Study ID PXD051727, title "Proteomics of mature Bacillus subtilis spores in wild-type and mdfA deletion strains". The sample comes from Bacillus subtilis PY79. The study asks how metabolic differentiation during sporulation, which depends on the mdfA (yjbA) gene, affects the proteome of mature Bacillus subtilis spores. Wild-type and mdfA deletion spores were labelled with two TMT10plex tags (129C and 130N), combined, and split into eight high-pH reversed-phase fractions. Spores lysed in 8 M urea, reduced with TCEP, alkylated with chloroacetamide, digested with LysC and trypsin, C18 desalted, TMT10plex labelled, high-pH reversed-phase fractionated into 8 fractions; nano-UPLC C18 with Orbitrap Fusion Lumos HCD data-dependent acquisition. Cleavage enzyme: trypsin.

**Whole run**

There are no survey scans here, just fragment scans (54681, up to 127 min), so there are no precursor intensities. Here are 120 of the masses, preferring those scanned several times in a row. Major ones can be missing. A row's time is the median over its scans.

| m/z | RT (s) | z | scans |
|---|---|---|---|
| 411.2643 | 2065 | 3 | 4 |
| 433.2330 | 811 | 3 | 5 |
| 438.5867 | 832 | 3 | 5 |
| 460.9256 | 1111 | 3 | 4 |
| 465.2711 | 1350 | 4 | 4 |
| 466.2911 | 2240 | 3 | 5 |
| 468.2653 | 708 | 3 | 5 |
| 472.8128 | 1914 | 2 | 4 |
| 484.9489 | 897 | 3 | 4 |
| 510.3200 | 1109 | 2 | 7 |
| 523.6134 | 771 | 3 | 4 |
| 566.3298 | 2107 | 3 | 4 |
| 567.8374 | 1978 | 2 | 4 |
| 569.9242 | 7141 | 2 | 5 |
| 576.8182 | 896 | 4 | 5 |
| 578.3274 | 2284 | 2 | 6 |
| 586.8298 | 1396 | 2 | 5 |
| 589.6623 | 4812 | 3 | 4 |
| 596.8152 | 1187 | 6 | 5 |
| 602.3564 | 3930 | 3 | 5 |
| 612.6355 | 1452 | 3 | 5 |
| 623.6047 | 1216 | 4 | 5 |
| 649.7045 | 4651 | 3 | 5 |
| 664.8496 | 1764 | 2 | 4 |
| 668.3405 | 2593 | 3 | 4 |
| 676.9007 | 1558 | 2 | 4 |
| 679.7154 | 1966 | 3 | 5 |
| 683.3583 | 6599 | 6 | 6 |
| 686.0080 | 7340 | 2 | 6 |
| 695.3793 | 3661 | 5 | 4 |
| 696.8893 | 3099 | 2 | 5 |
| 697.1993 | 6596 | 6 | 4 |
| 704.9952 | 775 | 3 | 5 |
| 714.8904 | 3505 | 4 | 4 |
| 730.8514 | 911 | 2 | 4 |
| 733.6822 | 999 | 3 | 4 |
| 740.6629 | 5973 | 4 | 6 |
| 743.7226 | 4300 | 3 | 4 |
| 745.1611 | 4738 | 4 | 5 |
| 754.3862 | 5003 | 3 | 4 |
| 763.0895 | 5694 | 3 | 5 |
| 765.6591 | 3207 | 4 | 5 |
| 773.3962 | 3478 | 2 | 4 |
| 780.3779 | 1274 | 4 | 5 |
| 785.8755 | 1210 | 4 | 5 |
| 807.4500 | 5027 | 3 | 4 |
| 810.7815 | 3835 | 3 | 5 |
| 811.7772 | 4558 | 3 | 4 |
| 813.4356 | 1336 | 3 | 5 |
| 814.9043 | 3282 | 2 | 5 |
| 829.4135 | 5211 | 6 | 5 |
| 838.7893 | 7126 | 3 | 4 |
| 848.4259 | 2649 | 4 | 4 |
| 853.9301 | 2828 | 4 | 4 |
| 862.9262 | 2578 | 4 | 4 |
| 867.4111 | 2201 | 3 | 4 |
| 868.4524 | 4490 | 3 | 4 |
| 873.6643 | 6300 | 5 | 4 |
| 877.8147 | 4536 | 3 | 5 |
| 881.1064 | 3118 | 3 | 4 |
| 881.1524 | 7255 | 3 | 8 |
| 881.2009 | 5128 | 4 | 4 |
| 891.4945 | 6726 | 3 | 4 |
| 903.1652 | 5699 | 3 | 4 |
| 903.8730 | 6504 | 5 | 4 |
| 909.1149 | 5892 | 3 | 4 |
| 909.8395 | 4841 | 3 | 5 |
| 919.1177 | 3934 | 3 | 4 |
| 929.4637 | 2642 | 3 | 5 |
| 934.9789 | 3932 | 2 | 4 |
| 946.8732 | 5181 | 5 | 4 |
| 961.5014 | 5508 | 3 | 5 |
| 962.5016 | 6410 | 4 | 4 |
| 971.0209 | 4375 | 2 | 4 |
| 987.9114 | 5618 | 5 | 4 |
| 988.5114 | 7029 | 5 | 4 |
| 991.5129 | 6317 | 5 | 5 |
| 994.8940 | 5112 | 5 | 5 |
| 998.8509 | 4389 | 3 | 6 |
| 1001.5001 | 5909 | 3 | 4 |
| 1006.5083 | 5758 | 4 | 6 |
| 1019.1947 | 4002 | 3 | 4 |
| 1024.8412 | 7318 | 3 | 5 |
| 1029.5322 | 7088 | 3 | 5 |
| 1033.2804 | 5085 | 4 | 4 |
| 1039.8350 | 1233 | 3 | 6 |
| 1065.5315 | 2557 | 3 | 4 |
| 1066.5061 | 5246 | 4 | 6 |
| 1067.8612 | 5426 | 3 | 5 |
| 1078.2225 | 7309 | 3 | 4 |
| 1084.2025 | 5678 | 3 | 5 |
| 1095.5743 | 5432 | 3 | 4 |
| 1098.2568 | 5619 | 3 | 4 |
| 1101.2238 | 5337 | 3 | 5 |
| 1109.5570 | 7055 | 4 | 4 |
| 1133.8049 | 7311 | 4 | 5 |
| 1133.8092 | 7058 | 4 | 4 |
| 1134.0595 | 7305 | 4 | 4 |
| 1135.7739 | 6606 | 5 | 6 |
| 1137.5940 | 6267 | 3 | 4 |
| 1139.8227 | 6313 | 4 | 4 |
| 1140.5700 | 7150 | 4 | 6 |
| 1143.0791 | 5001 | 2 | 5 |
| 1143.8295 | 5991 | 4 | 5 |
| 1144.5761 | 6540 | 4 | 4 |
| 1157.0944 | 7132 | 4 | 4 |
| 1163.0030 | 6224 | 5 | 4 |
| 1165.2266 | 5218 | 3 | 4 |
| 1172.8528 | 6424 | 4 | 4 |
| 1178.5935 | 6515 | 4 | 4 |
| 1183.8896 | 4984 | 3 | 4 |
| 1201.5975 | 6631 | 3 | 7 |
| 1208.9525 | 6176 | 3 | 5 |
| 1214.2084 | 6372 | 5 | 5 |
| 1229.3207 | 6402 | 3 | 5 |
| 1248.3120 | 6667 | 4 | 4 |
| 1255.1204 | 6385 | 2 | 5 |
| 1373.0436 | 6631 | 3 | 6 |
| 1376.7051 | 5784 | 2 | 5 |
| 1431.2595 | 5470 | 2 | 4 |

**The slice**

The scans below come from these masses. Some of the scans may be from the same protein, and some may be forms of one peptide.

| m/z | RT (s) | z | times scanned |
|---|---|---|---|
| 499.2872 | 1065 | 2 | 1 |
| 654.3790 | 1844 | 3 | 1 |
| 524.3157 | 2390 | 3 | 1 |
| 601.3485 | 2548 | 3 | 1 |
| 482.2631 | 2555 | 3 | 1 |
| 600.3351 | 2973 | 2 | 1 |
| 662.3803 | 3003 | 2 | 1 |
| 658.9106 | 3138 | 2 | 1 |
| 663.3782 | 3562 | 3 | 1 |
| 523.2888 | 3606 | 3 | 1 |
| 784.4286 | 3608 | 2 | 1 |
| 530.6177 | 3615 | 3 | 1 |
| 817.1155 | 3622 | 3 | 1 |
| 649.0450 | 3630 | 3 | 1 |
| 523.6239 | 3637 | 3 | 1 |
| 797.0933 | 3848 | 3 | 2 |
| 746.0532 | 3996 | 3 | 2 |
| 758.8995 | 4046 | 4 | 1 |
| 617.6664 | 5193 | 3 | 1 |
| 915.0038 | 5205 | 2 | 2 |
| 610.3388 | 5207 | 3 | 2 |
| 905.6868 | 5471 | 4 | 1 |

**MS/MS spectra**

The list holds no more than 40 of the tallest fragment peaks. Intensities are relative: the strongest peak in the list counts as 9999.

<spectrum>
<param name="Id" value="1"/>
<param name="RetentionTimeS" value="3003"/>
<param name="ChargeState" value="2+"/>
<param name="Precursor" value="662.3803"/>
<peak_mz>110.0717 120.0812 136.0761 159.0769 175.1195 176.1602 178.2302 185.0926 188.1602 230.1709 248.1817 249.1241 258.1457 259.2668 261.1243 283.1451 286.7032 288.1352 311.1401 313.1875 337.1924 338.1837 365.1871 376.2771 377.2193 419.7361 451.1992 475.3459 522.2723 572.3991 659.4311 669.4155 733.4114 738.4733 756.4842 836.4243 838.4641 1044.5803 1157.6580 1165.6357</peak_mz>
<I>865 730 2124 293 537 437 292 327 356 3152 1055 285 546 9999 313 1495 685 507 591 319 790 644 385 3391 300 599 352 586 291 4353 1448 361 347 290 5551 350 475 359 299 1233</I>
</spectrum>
Candidates, best first:
- YFTGVPSPVK(tmt) 0.99
From: Isocitrate dehydrogenase [NADP] (icd, P39126)
Peak labels:
ion	m/z
Imm-F	120.0812
Imm-Y	136.0761
int TG	159.0769
int PS	185.0926
cleaved tag	230.1709
int FT	249.1241
int TGV	258.1457
a2	283.1451
b2	311.1401
y1	376.2771
b4-H2O	451.1992
y2	475.3459
y3	572.3991
y4	659.4311
y5-H2O	738.4733
y5	756.4842

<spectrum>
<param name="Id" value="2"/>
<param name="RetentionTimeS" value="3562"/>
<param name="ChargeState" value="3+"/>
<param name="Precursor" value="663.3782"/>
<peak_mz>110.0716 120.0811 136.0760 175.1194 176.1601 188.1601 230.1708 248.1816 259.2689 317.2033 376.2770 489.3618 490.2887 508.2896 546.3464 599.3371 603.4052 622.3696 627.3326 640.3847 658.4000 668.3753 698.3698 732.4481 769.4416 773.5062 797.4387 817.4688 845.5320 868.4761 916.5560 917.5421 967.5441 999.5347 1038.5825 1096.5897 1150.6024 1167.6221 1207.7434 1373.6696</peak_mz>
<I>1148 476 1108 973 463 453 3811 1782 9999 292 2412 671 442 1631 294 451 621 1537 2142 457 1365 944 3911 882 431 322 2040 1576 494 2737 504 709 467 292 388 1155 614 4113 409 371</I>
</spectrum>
Candidates, best first:
- (tmt)-SHYLVNADELQIK(tmt) 0.90
From: Glutamate synthase [NADPH] large chain (gltA, P39812)
Peak labels:
ion	m/z
Imm-H	110.0716
Imm-Y	136.0760
cleaved tag	230.1708
b1	317.2033
y1	376.2770
y2	489.3618

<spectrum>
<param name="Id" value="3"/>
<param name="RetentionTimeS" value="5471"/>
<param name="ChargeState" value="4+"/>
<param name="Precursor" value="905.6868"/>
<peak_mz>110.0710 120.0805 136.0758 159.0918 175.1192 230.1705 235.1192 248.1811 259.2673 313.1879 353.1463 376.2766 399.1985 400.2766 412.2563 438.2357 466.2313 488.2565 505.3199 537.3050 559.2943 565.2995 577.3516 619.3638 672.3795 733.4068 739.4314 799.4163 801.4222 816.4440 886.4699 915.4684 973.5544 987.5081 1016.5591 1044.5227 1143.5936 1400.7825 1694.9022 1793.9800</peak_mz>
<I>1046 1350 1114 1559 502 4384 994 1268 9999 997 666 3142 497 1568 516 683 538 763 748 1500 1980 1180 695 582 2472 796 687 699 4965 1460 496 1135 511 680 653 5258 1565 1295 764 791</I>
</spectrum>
Candidates, best first: no reliable match

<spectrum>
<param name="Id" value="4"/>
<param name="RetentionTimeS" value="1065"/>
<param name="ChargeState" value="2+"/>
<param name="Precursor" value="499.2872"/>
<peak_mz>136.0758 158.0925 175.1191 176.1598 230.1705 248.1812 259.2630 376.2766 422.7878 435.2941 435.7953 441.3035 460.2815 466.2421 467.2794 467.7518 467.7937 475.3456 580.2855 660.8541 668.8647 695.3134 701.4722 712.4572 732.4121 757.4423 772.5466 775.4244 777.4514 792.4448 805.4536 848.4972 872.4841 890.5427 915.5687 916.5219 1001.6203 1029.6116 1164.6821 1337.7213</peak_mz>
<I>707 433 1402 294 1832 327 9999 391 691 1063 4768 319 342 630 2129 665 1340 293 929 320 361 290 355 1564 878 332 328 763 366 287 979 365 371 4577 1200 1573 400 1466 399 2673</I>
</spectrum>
Candidates, best first: unidentified

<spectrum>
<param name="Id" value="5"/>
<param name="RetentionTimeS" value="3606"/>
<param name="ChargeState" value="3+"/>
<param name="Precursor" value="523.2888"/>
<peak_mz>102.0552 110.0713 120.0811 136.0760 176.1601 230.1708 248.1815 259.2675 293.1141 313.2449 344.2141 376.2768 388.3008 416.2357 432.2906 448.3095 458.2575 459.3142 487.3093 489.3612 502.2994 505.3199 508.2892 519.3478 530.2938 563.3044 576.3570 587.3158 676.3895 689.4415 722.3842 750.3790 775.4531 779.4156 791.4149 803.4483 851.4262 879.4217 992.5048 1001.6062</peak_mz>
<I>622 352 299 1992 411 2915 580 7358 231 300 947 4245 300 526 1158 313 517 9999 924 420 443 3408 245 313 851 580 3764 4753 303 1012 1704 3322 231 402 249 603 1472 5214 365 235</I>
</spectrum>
Candidates, best first:
- (tmt)-NWGYELAEK(tmt) 0.99
From: Isocitrate dehydrogenase [NADP] (icd, P39126)
Peak labels:
ion	m/z
Imm-E	102.0552
Imm-Y	136.0760
cleaved tag	230.1708
int YE	293.1141
b1	344.2141
y1	376.2768
y2-H2O	487.3093
a2	502.2994
y2	505.3199
b2	530.2938
y3	576.3570
b3	587.3158
y4	689.4415
a4	722.3842
b4	750.3790
a5	851.4262
b5	879.4217
b6	992.5048

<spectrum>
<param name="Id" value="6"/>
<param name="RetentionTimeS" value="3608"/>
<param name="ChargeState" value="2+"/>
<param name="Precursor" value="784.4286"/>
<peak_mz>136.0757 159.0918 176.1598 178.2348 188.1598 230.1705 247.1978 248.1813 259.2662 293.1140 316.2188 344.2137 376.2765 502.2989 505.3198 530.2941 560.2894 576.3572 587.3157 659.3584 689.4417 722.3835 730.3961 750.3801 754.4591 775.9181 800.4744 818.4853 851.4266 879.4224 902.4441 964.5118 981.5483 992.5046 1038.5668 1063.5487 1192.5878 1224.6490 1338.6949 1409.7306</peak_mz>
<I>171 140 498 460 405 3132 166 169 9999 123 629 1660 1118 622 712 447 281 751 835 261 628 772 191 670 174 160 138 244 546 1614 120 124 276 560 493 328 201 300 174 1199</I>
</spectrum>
The same neutral mass as scan 5, at another charge and at about the same time. The peaks in common include that scan's b3, b4, b5, b6, y1, y2, y3 and y4.
Candidates, best first:
- (tmt)-NWGYELAEK(tmt) 0.99
From: Isocitrate dehydrogenase [NADP] (icd, P39126)
Peak labels:
ion	m/z
Imm-Y	136.0757
Imm-W	159.0918
cleaved tag	230.1705
int YE	293.1140
a1	316.2188
b1	344.2137
y1	376.2765
a2	502.2989
y2	505.3198
b2	530.2941
y3	576.3572
b3	587.3157
y4	689.4417
a4	722.3835
b4	750.3801
prec-NH3(2+)	775.9181
y5-H2O	800.4744
y5	818.4853
a5	851.4266
b5	879.4224
a6	964.5118
y6	981.5483
b6	992.5046
y7	1038.5668
b7	1063.5487
b8	1192.5878
y8	1224.6490

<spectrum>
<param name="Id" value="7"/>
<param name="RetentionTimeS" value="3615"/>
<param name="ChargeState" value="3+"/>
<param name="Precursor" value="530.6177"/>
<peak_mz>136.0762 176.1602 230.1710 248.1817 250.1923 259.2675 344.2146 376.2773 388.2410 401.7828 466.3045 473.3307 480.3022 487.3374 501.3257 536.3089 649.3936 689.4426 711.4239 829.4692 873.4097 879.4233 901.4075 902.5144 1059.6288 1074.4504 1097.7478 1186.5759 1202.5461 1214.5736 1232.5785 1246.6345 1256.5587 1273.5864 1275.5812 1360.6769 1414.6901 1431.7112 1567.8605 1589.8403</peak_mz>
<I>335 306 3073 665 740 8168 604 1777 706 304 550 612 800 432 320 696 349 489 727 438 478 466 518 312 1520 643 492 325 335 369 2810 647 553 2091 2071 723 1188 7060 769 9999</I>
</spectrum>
Candidates, best first: no peptide assigned

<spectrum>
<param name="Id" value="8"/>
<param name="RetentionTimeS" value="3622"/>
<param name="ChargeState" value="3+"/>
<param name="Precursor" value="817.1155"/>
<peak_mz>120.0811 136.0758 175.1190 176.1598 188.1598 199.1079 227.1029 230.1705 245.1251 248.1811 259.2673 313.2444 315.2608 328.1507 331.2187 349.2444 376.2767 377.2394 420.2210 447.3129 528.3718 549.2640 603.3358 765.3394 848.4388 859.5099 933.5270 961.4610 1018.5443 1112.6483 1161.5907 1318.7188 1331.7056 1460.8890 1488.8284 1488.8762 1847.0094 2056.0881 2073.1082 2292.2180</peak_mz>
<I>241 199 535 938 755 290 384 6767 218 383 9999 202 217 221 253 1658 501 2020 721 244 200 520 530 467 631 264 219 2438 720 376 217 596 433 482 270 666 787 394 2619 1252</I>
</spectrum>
Candidates, best first:
- (tmt)-FPETSGIGIK(tmt)PVSEEGTSR 0.99
From: Isocitrate dehydrogenase [NADP] (icd, P39126)
Peak labels:
ion	m/z
Imm-F	120.0811
y1	175.1190
cleaved tag	230.1705
y2-NH3	245.1251
int PET	328.1507
a1	349.2444
b1	377.2394
y4	420.2210
int GIK(tmt)	528.3718
y5	549.2640
b3	603.3358
y7	765.3394
b6	848.4388
y9	961.4610
b8	1018.5443
y10	1318.7188
a10	1460.8890
y12	1488.8284
b10	1488.8762
y16	1847.0094
y18-NH3	2056.0881
y18	2073.1082

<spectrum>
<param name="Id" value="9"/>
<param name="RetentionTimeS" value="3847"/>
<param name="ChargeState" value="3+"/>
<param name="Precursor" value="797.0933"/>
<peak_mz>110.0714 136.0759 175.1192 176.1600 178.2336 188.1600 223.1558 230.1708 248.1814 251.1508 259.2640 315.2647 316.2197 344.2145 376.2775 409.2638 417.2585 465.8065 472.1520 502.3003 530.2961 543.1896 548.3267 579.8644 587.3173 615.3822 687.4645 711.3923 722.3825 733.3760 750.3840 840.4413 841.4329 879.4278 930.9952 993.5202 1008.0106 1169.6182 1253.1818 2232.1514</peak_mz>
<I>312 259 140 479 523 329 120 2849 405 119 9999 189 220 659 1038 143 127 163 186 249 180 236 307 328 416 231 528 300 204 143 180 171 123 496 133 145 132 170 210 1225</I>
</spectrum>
Relative to scan 5, the neutral mass is about 821.41 Da heavier. Shared peaks include that scan's b1, b2, b3, b4, b5 and y1.
Candidates, best first:
- (tmt)-NWGYELAEK(tmt)EYGDK(tmt) 0.99
From: Isocitrate dehydrogenase [NADP] (icd, P39126)
Peak labels:
ion	m/z
Imm-Y	136.0759
cleaved tag	230.1708
a1	316.2197
b1	344.2145
y1	376.2775
a2	502.3003
b2	530.2961
y3	548.3267
b3	587.3173
y4	711.3923
a4	722.3825
b4	750.3840
y5	840.4413
b5	879.4278

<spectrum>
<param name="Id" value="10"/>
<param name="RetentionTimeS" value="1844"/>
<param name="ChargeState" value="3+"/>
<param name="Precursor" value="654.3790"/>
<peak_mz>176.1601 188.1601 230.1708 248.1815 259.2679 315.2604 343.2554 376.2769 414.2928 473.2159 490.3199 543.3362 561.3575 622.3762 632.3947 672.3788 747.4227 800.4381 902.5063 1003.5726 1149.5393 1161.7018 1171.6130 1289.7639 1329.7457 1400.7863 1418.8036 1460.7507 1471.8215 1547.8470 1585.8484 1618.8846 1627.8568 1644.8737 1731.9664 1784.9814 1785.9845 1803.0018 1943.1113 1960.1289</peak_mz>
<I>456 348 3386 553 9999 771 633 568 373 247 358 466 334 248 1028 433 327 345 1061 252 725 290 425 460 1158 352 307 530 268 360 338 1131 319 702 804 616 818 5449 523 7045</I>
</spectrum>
Candidates, best first:
- (tmt)-IAEEQGK(tmt)DAANK(tmt) 0.99
From: Isocitrate dehydrogenase [NADP] (icd, P39126)
Peak labels:
ion	m/z
cleaved tag	230.1708
a1	315.2604
b1	343.2554
y1	376.2769
b2	414.2928
y2	490.3199
b3	543.3362
y3	561.3575
y4	632.3947
b4	672.3788
y5	747.4227
b5	800.4381
y7	1161.7018
y8	1289.7639
b8	1329.7457
b9	1400.7863
y9	1418.8036
b10	1471.8215
y10	1547.8470
y11	1618.8846

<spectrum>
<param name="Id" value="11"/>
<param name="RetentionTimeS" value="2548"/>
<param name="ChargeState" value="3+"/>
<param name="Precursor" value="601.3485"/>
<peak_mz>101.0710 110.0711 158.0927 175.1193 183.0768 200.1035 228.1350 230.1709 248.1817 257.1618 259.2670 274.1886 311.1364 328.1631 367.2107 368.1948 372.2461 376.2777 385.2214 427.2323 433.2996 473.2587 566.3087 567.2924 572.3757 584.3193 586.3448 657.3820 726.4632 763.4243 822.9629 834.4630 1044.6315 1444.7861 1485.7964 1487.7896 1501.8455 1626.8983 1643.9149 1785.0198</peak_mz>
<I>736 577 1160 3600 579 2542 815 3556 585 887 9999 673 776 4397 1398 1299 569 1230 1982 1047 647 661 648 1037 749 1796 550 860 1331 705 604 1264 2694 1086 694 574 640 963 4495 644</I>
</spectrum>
Candidates, best first:
- (tmt)-AAIDYAIEHGRK(tmt) 0.90
From: Isocitrate dehydrogenase [NADP] (icd, P39126)
Peak labels:
ion	m/z
Imm-H	110.0711
cleaved tag	230.1709
b2	372.2461
y1	376.2777
y3-NH3	572.3757
y4	726.4632
b5	763.4243
b6	834.4630
y11	1501.8455

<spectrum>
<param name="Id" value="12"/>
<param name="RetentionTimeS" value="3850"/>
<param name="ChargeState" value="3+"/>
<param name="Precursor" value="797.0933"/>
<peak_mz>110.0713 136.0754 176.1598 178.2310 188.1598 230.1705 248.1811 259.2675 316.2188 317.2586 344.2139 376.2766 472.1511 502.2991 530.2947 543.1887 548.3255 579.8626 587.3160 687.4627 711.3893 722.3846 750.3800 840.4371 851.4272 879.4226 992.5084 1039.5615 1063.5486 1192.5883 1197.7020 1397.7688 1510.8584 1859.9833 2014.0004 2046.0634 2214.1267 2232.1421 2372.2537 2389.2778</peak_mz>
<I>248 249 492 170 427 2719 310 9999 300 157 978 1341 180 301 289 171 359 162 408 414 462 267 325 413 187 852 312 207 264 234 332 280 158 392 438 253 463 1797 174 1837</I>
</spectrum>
Same precursor as scan 9 and at about the same time. Shared peaks include that scan's b2, b3, b4, b5, y1, y3, y4 and y5.
Candidates, best first:
- (tmt)-NWGYELAEK(tmt)EYGDK(tmt) 0.99
From: Isocitrate dehydrogenase [NADP] (icd, P39126)
Peak labels:
ion	m/z
Imm-Y	136.0754
cleaved tag	230.1705
a1	316.2188
b1	344.2139
y1	376.2766
a2	502.2991
b2	530.2947
y3	548.3255
b3	587.3160
y4	711.3893
a4	722.3846
b4	750.3800
y5	840.4371
a5	851.4272
b5	879.4226
b6	992.5084
b7	1063.5486
b8	1192.5883
y6	1197.7020
y8	1397.7688
y9	1510.8584
y12	1859.9833
b13	2014.0004
y13	2046.0634
prec	2389.2778

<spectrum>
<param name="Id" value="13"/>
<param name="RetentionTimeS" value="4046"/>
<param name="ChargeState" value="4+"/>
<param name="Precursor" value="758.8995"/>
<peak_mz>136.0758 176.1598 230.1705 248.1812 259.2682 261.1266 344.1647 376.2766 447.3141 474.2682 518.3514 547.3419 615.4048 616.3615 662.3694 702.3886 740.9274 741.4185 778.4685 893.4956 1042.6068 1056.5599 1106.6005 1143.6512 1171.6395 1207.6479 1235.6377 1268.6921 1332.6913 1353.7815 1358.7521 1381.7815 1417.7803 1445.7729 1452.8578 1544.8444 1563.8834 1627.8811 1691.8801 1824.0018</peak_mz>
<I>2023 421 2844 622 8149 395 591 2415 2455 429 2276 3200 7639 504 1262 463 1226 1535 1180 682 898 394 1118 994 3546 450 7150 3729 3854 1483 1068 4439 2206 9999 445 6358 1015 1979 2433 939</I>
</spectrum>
Candidates, best first:
- (tmt)-M(ox)K(tmt)ENEEPIVM(ox)LTAYDYPAAK(tmt) 0.90
From: 3-methyl-2-oxobutanoate hydroxymethyltransferase (panB, A3F346)
Peak labels:
ion	m/z
Imm-Y	136.0758
cleaved tag	230.1705
int M(ox)L	261.1266
y1	376.2766
y2	447.3141
y3	518.3514
y4	615.4048
y10-H2O(2+)	662.3694
y5	778.4685
y6	893.4956
y7	1056.5599
b5	1106.6005
b6-CH4SO	1171.6395
a6	1207.6479
b6	1235.6377
b7-CH4SO	1268.6921
b7	1332.6913
b8-CH4SO	1381.7815
a8	1417.7803
b8	1445.7729
b9	1544.8444
b10-CH4SO	1627.8811
b10	1691.8801

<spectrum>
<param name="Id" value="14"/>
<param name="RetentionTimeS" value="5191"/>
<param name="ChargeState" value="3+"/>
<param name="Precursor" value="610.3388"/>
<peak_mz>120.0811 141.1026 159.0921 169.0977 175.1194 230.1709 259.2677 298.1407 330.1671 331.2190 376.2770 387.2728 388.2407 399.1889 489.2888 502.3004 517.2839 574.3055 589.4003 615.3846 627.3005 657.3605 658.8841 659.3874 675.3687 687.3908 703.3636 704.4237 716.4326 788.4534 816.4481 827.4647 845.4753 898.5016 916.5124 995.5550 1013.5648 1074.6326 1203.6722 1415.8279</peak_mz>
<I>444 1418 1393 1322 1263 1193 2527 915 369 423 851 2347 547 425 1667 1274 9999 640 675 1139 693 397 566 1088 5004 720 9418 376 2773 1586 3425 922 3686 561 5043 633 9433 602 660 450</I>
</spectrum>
Candidates, best first:
- (tmt)-TGEWLPAETLDVIR 0.99
From: Isocitrate dehydrogenase [NADP] (icd, P39126)
Peak labels:
ion	m/z
int PA-CO	141.1026
Imm-W	159.0921
int PA	169.0977
y1	175.1194
cleaved tag	230.1709
int PAE	298.1407
int TLD	330.1671
b1	331.2190
y3	387.2728
b2	388.2407
int PAET	399.1889
a3	489.2888
y4	502.3004
b3	517.2839
y5	615.3846
int PAETLD	627.3005
a4	675.3687
b4	703.3636
y6	716.4326
a5	788.4534
b5	816.4481
y7-H2O	827.4647
y7	845.4753
y8-H2O	898.5016
y8	916.5124
y9-H2O	995.5550
y9	1013.5648

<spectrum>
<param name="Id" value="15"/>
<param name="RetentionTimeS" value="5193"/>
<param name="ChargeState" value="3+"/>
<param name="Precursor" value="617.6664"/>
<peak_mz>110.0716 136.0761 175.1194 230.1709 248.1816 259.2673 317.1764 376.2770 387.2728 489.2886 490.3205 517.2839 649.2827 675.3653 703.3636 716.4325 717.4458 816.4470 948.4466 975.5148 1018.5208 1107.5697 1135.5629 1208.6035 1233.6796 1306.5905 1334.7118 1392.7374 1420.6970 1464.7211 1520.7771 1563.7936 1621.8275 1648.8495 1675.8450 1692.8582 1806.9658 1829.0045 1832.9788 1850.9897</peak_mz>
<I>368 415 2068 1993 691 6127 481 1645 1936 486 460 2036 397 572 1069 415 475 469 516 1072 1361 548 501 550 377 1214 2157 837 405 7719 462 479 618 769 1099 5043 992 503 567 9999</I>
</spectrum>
Candidates, best first: unassigned

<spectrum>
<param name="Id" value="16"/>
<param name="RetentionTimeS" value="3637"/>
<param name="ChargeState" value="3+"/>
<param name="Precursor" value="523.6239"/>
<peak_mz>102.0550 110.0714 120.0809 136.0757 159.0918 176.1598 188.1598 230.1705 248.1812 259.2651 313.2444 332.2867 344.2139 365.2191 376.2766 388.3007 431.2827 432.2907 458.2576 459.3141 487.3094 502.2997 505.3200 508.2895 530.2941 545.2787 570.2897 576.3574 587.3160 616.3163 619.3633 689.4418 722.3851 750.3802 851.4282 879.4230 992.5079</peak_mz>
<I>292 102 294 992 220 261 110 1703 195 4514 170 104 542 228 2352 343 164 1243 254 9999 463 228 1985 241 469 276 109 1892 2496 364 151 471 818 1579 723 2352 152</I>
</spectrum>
Candidates, best first:
- (tmt)-NWGYELAEK(tmt) at M+1 0.99
From: Isocitrate dehydrogenase [NADP] (icd, P39126)
Peak labels:
ion	m/z
Imm-E	102.0550
Imm-Y	136.0757
Imm-W	159.0918
cleaved tag	230.1705
b1	344.2139
y1	376.2766
y2-H2O	487.3094
a2	502.2997
y2	505.3200
b2	530.2941
b3-NH3	570.2897
y3	576.3574
b3	587.3160
y4	689.4418
a4	722.3851
b4	750.3802
a5	851.4282
b5	879.4230
b6	992.5079

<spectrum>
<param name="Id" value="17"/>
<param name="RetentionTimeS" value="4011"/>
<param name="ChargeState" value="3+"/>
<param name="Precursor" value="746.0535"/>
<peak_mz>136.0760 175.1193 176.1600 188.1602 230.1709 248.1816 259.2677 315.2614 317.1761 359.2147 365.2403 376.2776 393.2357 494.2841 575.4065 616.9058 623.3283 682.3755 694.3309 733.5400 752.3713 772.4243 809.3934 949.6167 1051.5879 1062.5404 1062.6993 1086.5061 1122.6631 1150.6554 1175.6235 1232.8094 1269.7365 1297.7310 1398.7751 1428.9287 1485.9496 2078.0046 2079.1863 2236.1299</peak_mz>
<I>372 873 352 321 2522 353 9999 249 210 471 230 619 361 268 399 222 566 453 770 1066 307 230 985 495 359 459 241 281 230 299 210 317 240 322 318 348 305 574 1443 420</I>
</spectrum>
Candidates, best first:
- (tmt)-EYGDK(tmt)VFTWAQYDR 0.90
From: Isocitrate dehydrogenase [NADP] (icd, P39126)
Peak labels:
ion	m/z
Imm-Y	136.0760
y1	175.1193
cleaved tag	230.1709
b1	359.2147
a2	494.2841
b4	694.3309
b5	1051.5879
y8	1086.5061
a6	1122.6631
b6	1150.6554
a7	1269.7365
b7	1297.7310
b8	1398.7751

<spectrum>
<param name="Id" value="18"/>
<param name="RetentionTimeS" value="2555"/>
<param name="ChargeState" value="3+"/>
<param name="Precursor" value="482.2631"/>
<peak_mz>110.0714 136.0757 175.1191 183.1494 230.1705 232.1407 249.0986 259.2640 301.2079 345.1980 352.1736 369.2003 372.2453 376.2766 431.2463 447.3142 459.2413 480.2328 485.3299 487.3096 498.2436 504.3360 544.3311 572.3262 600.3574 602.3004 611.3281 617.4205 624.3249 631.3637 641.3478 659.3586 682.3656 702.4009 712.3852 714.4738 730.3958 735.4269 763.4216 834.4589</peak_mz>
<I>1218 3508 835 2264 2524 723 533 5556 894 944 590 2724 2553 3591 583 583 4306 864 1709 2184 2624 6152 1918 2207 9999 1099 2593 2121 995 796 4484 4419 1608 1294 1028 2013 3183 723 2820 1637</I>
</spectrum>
Relative to scan 11, the neutral mass is about 357.26 Da lighter. Shared peaks include scan 11's b2, b5 and b6. Moved by the same mass: scan 11's y4 to 369.2003 (y3 here).
Candidates, best first:
- (tmt)-AAIDYAIEHGR 0.99
From: Isocitrate dehydrogenase [NADP] (icd, P39126)
Peak labels:
ion	m/z
Imm-H	110.0714
Imm-Y	136.0757
y1	175.1191
cleaved tag	230.1705
y2	232.1407
b1	301.2079
y3-NH3	352.1736
y3	369.2003
b2	372.2453
y4-H2O	480.2328
b3	485.3299
y4	498.2436
b4	600.3574
y5	611.3281
y6	682.3656
a5	735.4269
b5	763.4216
b6	834.4589
Likely also present: (tmt)-DNISAPIQK(tmt) [z=3] - y1 376.2766, b2 459.2413, y2 504.3360, b3 572.3262, y3 617.4205, b4 659.3586, y4 714.4738, b5 730.3958

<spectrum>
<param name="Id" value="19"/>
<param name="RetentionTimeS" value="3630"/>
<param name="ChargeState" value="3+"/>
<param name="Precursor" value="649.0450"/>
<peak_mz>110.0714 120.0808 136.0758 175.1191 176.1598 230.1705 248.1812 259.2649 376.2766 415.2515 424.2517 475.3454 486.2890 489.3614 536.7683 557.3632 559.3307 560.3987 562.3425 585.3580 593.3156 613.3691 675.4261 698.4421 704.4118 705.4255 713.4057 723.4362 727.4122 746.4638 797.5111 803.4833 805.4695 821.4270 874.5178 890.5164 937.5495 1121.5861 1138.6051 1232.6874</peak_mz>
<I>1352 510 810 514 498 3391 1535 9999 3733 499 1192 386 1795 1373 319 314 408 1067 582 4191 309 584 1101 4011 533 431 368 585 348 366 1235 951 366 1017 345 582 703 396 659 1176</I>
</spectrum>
Candidates, best first:
- (tmt)-NAAVIVQESGADALK(tmt) at M+1 0.99
From: 3-methyl-2-oxobutanoate hydroxymethyltransferase (panB, A3F346)
Peak labels:
ion	m/z
cleaved tag	230.1705
y1	376.2766
b2	415.2515
b3	486.2890
y2	489.3614
a4	557.3632
y3	560.3987
b4	585.3580
y4	675.4261
b5	698.4421
y5	746.4638
b6	797.5111
y6	803.4833
y7	890.5164

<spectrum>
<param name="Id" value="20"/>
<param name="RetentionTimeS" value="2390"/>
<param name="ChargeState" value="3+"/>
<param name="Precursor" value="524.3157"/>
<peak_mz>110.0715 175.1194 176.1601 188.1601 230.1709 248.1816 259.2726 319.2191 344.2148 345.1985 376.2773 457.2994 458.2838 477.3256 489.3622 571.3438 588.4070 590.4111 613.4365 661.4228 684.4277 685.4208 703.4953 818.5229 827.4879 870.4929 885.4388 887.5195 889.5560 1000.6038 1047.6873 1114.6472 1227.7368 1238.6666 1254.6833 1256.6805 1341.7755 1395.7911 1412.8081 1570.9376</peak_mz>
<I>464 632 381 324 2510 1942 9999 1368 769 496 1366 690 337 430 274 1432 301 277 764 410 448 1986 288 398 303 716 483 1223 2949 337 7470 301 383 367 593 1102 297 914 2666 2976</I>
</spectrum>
Candidates, best first:
- (tmt)-NINLPEK(tmt)ER 0.90
From: Glutamate synthase [NADPH] large chain (gltA, P39812)
Peak labels:
ion	m/z
y1	175.1194
cleaved tag	230.1709
b1	344.2148
b2	457.2994
b3	571.3438
y3	661.4228
b4	684.4277
y5-NH3	870.4929
y5	887.5195
y6	1000.6038
y7	1114.6472
y8	1227.7368
prec	1570.9376

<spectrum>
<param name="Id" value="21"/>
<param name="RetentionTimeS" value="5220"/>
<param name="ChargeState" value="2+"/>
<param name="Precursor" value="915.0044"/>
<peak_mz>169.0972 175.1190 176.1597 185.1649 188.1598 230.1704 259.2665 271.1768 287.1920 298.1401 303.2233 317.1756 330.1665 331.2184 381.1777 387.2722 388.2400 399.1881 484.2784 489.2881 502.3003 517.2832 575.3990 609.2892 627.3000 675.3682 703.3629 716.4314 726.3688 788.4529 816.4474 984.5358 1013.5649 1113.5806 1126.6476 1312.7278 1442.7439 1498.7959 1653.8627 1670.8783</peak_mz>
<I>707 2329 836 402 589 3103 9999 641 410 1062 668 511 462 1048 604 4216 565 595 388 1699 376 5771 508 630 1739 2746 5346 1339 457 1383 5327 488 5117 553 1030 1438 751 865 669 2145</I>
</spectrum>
The same neutral mass as scan 14, in a different charge state and at about the same time. Shared peaks include scan 14's b3, b4, b5, y1, y3, y4, y6 and y9.
Candidates, best first:
- (tmt)-TGEWLPAETLDVIR 0.99
From: Isocitrate dehydrogenase [NADP] (icd, P39126)
Peak labels:
ion	m/z
int PA	169.0972
y1	175.1190
cleaved tag	230.1704
y2-NH3	271.1768
int PAE	298.1401
a1	303.2233
int TLD	330.1665
b1	331.2184
y3	387.2722
b2	388.2400
int PAET	399.1881
a3	489.2881
y4	502.3003
b3	517.2832
int PAETLD	627.3000
a4	675.3682
b4	703.3629
y6	716.4314
a5	788.4529
b5	816.4474
b7	984.5358
y9	1013.5649
b8	1113.5806
y10	1126.6476
y11	1312.7278
b11	1442.7439
y13	1498.7959

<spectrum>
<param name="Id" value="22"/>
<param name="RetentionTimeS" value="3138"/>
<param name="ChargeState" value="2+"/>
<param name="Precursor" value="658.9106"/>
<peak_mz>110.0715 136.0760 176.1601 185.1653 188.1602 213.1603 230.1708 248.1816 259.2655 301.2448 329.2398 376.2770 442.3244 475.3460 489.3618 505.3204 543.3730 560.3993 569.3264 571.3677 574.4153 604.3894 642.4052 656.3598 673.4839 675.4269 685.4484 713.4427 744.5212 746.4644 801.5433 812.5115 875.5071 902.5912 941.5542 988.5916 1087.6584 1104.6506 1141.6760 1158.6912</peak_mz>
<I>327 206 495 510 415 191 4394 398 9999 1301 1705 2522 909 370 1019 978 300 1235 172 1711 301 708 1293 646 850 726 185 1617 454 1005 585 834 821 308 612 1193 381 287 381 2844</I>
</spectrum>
Candidates, best first:
- (tmt)-VLEAAVEK(tmt) 0.99
From: Isocitrate dehydrogenase [NADP] (icd, P39126)
Peak labels:
ion	m/z
cleaved tag	230.1708
a1	301.2448
b1	329.2398
y1	376.2770
b2	442.3244
y2	505.3204
a3	543.3730
b3	571.3677
y3	604.3894
b4	642.4052
y4	675.4269
a5	685.4484
b5	713.4427
y5	746.4644
b6	812.5115
y6	875.5071
b7	941.5542
y7	988.5916

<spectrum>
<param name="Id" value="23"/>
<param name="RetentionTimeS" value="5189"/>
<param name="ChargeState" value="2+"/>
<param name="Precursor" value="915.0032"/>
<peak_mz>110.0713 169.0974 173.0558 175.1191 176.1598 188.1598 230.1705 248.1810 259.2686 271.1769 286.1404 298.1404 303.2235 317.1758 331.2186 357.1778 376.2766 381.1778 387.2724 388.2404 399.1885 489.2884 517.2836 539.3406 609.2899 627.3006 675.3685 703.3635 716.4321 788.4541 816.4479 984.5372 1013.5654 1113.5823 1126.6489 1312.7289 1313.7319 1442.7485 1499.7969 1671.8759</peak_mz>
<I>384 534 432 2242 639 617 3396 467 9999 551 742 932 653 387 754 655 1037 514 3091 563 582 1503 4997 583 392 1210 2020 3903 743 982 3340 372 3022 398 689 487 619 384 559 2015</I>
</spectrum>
Same precursor as scan 21. Recurring here: scan 21's b8, b11, y1, y3, y6, y9, y10 and y11.
Candidates, best first:
- (tmt)-TGEWLPAETLDVIR 0.99
From: Isocitrate dehydrogenase [NADP] (icd, P39126)
Peak labels:
ion	m/z
int PA	169.0974
y1	175.1191
cleaved tag	230.1705
y2-NH3	271.1769
int PAE	298.1404
a1	303.2235
b1	331.2186
y3	387.2724
b2	388.2404
int PAET	399.1885
a3	489.2884
b3	517.2836
int PAETLD	627.3006
a4	675.3685
b4	703.3635
y6	716.4321
a5	788.4541
b5	816.4479
b7	984.5372
y9	1013.5654
b8	1113.5823
y10	1126.6489
y11	1312.7289
y11 M+1	1313.7319
b11	1442.7485

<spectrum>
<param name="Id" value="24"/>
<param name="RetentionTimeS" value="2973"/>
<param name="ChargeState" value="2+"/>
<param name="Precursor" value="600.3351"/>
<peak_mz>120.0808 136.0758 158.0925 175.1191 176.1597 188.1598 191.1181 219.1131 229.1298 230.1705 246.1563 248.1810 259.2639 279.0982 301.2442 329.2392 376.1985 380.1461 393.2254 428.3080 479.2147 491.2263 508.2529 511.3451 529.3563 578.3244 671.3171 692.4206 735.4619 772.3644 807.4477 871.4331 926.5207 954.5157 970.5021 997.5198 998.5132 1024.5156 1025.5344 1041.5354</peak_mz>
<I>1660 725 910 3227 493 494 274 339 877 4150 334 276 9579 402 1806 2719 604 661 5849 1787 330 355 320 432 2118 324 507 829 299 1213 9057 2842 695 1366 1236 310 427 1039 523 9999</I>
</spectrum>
Candidates, best first:
- (tmt)-VVTYDFAR 0.99
From: Isocitrate dehydrogenase [NADP] (icd, P39126)
Peak labels:
ion	m/z
Imm-F	120.0808
Imm-Y	136.0758
y1-NH3	158.0925
y1	175.1191
int FA-CO	191.1181
int FA	219.1131
y2-NH3	229.1298
cleaved tag	230.1705
y2	246.1563
int YD	279.0982
a1	301.2442
b1	329.2392
y3-NH3	376.1985
int TYD	380.1461
y3	393.2254
b2	428.3080
int VTYD	479.2147
y4-NH3	491.2263
y4	508.2529
b3-H2O	511.3451
b3	529.3563
y5	671.3171
b4	692.4206
y6	772.3644
b5	807.4477
y7	871.4331
a6	926.5207
b6	954.5157

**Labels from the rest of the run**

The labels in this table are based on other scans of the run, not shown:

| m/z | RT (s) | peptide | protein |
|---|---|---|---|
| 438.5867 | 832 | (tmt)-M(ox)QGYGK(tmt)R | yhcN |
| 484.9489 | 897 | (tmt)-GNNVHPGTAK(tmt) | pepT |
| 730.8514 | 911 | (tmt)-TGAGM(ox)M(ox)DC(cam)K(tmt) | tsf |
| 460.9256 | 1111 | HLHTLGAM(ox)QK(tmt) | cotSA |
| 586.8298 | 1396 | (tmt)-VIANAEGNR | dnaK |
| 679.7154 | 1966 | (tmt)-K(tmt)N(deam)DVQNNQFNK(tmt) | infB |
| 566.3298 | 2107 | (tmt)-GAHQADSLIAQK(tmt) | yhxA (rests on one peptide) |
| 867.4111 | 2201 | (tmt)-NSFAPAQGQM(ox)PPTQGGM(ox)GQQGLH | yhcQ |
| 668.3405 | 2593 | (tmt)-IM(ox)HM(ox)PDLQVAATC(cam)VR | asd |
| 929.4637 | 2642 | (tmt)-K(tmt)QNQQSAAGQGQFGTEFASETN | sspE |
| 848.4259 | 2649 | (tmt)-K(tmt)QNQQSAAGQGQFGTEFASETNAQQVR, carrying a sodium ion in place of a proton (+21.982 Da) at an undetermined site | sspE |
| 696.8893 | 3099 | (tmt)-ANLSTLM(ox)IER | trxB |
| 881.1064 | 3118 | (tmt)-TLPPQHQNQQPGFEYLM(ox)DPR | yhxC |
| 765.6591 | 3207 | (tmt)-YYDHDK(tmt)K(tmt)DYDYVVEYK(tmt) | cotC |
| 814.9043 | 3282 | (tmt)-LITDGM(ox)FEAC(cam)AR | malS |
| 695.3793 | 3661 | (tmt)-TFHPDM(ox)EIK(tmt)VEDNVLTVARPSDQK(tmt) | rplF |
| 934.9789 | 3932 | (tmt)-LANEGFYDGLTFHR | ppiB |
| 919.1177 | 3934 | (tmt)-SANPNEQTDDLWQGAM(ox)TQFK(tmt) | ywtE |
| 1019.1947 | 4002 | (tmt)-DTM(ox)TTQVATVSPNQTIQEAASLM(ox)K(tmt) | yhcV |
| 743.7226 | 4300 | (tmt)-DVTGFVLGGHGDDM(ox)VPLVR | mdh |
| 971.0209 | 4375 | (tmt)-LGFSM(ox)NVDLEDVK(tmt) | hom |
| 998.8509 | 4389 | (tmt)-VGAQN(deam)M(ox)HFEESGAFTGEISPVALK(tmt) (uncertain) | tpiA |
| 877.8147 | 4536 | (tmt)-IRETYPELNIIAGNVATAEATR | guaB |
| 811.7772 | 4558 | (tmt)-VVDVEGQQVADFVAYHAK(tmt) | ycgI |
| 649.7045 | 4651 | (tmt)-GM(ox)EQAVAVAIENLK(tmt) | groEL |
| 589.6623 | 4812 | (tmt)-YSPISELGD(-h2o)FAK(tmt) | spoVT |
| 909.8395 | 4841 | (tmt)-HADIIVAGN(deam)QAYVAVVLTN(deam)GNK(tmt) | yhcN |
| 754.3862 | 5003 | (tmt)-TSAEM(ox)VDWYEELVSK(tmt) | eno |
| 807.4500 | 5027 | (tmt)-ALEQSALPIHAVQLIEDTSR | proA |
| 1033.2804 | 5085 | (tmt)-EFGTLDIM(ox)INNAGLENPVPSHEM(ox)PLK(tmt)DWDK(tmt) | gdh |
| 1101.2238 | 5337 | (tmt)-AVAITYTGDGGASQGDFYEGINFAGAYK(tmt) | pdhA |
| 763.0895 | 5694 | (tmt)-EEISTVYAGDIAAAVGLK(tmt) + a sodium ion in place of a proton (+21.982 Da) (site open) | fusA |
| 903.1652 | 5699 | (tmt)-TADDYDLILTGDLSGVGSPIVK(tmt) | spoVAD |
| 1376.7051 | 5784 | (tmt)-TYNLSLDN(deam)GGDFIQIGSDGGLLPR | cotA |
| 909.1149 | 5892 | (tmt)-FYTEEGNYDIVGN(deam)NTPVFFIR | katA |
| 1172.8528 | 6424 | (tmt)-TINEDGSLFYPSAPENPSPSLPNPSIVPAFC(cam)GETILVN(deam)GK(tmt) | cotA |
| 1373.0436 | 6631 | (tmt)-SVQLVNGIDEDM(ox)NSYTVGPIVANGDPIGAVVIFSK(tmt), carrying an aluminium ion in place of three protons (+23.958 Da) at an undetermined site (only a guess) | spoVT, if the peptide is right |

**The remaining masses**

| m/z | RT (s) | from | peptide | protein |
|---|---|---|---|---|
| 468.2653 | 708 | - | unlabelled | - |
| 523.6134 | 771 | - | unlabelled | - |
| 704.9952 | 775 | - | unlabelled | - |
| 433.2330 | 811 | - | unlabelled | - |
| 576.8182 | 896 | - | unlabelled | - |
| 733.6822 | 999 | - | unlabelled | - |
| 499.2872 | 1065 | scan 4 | unlabelled | - |
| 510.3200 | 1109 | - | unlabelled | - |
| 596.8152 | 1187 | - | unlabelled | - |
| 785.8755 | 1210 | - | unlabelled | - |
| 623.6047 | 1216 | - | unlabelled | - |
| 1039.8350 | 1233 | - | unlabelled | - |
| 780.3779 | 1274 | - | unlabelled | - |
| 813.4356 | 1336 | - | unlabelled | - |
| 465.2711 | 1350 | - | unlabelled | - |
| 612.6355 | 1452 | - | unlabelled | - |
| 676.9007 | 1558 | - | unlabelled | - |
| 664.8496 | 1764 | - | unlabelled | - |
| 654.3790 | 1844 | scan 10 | (tmt)-IAEEQGK(tmt)DAANK(tmt) | icd |
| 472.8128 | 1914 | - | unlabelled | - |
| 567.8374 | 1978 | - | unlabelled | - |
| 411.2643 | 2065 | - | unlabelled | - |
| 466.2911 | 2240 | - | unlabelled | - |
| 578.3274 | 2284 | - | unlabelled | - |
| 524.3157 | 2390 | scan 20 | (tmt)-NINLPEK(tmt)ER | gltA |
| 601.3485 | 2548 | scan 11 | (tmt)-AAIDYAIEHGRK(tmt) | icd |
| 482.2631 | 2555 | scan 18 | (tmt)-AAIDYAIEHGR | icd |
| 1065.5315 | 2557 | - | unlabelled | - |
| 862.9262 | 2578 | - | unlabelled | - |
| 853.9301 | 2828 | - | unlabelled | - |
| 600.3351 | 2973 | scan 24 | (tmt)-VVTYDFAR | icd |
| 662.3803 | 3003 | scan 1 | YFTGVPSPVK(tmt) | icd |
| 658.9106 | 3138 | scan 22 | (tmt)-VLEAAVEK(tmt) | icd |
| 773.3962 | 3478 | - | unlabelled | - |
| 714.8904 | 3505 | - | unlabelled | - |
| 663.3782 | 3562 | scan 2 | (tmt)-SHYLVNADELQIK(tmt) | gltA |
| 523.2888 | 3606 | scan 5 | (tmt)-NWGYELAEK(tmt) | icd |
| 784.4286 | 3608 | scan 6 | (tmt)-NWGYELAEK(tmt) | icd |
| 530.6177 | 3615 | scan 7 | unlabelled | - |
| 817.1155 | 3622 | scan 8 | (tmt)-FPETSGIGIK(tmt)PVSEEGTSR | icd |
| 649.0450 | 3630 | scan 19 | (tmt)-NAAVIVQESGADALK(tmt) at M+1 | panB |
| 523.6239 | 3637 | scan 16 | (tmt)-NWGYELAEK(tmt) at M+1 | icd |
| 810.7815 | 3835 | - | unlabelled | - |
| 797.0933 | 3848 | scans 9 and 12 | (tmt)-NWGYELAEK(tmt)EYGDK(tmt) | icd |
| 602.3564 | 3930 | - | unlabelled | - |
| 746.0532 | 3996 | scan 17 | (tmt)-EYGDK(tmt)VFTWAQYDR | icd |
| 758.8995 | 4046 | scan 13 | (tmt)-M(ox)K(tmt)ENEEPIVM(ox)LTAYDYPAAK(tmt) | panB |
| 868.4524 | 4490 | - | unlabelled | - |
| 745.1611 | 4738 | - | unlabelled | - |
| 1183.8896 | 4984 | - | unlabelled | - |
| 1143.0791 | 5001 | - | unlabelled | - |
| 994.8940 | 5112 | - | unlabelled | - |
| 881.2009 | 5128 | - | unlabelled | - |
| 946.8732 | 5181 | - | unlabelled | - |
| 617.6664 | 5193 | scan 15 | unlabelled | - |
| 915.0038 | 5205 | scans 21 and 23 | (tmt)-TGEWLPAETLDVIR | icd |
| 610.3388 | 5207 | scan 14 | (tmt)-TGEWLPAETLDVIR | icd |
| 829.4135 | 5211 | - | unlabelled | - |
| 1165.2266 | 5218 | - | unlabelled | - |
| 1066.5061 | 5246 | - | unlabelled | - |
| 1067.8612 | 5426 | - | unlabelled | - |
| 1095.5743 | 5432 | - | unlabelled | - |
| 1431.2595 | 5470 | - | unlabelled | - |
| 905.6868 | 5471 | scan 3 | unlabelled | - |
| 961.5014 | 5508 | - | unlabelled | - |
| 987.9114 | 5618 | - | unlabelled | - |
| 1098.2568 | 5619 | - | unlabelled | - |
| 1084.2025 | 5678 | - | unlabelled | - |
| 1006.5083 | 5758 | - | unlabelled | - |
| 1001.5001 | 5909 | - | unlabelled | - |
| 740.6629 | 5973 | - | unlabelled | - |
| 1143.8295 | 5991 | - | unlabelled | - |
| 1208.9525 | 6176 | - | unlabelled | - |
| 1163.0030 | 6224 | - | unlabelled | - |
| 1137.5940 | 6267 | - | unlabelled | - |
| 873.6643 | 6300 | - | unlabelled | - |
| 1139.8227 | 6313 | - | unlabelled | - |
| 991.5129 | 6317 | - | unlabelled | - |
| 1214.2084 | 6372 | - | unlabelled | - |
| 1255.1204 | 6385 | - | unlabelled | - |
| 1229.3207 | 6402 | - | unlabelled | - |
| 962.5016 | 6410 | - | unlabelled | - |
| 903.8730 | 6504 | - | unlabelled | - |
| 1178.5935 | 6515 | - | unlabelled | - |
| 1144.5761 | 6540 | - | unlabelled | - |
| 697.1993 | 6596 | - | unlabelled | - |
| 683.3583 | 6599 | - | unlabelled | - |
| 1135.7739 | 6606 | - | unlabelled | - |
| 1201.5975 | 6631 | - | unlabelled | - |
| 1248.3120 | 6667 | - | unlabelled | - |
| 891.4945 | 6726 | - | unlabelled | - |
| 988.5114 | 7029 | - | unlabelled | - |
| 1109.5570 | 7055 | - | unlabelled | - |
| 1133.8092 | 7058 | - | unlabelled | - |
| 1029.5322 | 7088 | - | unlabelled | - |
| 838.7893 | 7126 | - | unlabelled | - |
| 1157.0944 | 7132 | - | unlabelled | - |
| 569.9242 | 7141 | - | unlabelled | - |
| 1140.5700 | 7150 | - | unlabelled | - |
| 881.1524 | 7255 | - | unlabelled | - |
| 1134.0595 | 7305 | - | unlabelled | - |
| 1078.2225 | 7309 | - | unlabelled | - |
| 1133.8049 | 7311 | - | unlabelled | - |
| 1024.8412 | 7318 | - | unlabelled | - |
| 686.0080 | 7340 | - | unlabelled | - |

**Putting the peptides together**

- Scans 1, 5, 6, 8, 9, 10, 11, 12, 14, 16, 17, 18, 21, 22, 23 and 24: 11 peptides of Isocitrate dehydrogenase [NADP] (icd, P39126). These scans cover residues 41-48, 71-84, 124-133, 181-199, 203-214, 234-268 and 394-401 of its 423 residues.
- Scans 2 and 20: 2 peptides of Glutamate synthase [NADPH] large chain (gltA, P39812). These scans cover residues 82-90 and 930-942 of its 1520 residues.
- Scans 13 and 19: 2 peptides of 3-methyl-2-oxobutanoate hydroxymethyltransferase (panB, A3F346). These scans cover residues 10-29 and 98-112 of its 277 residues.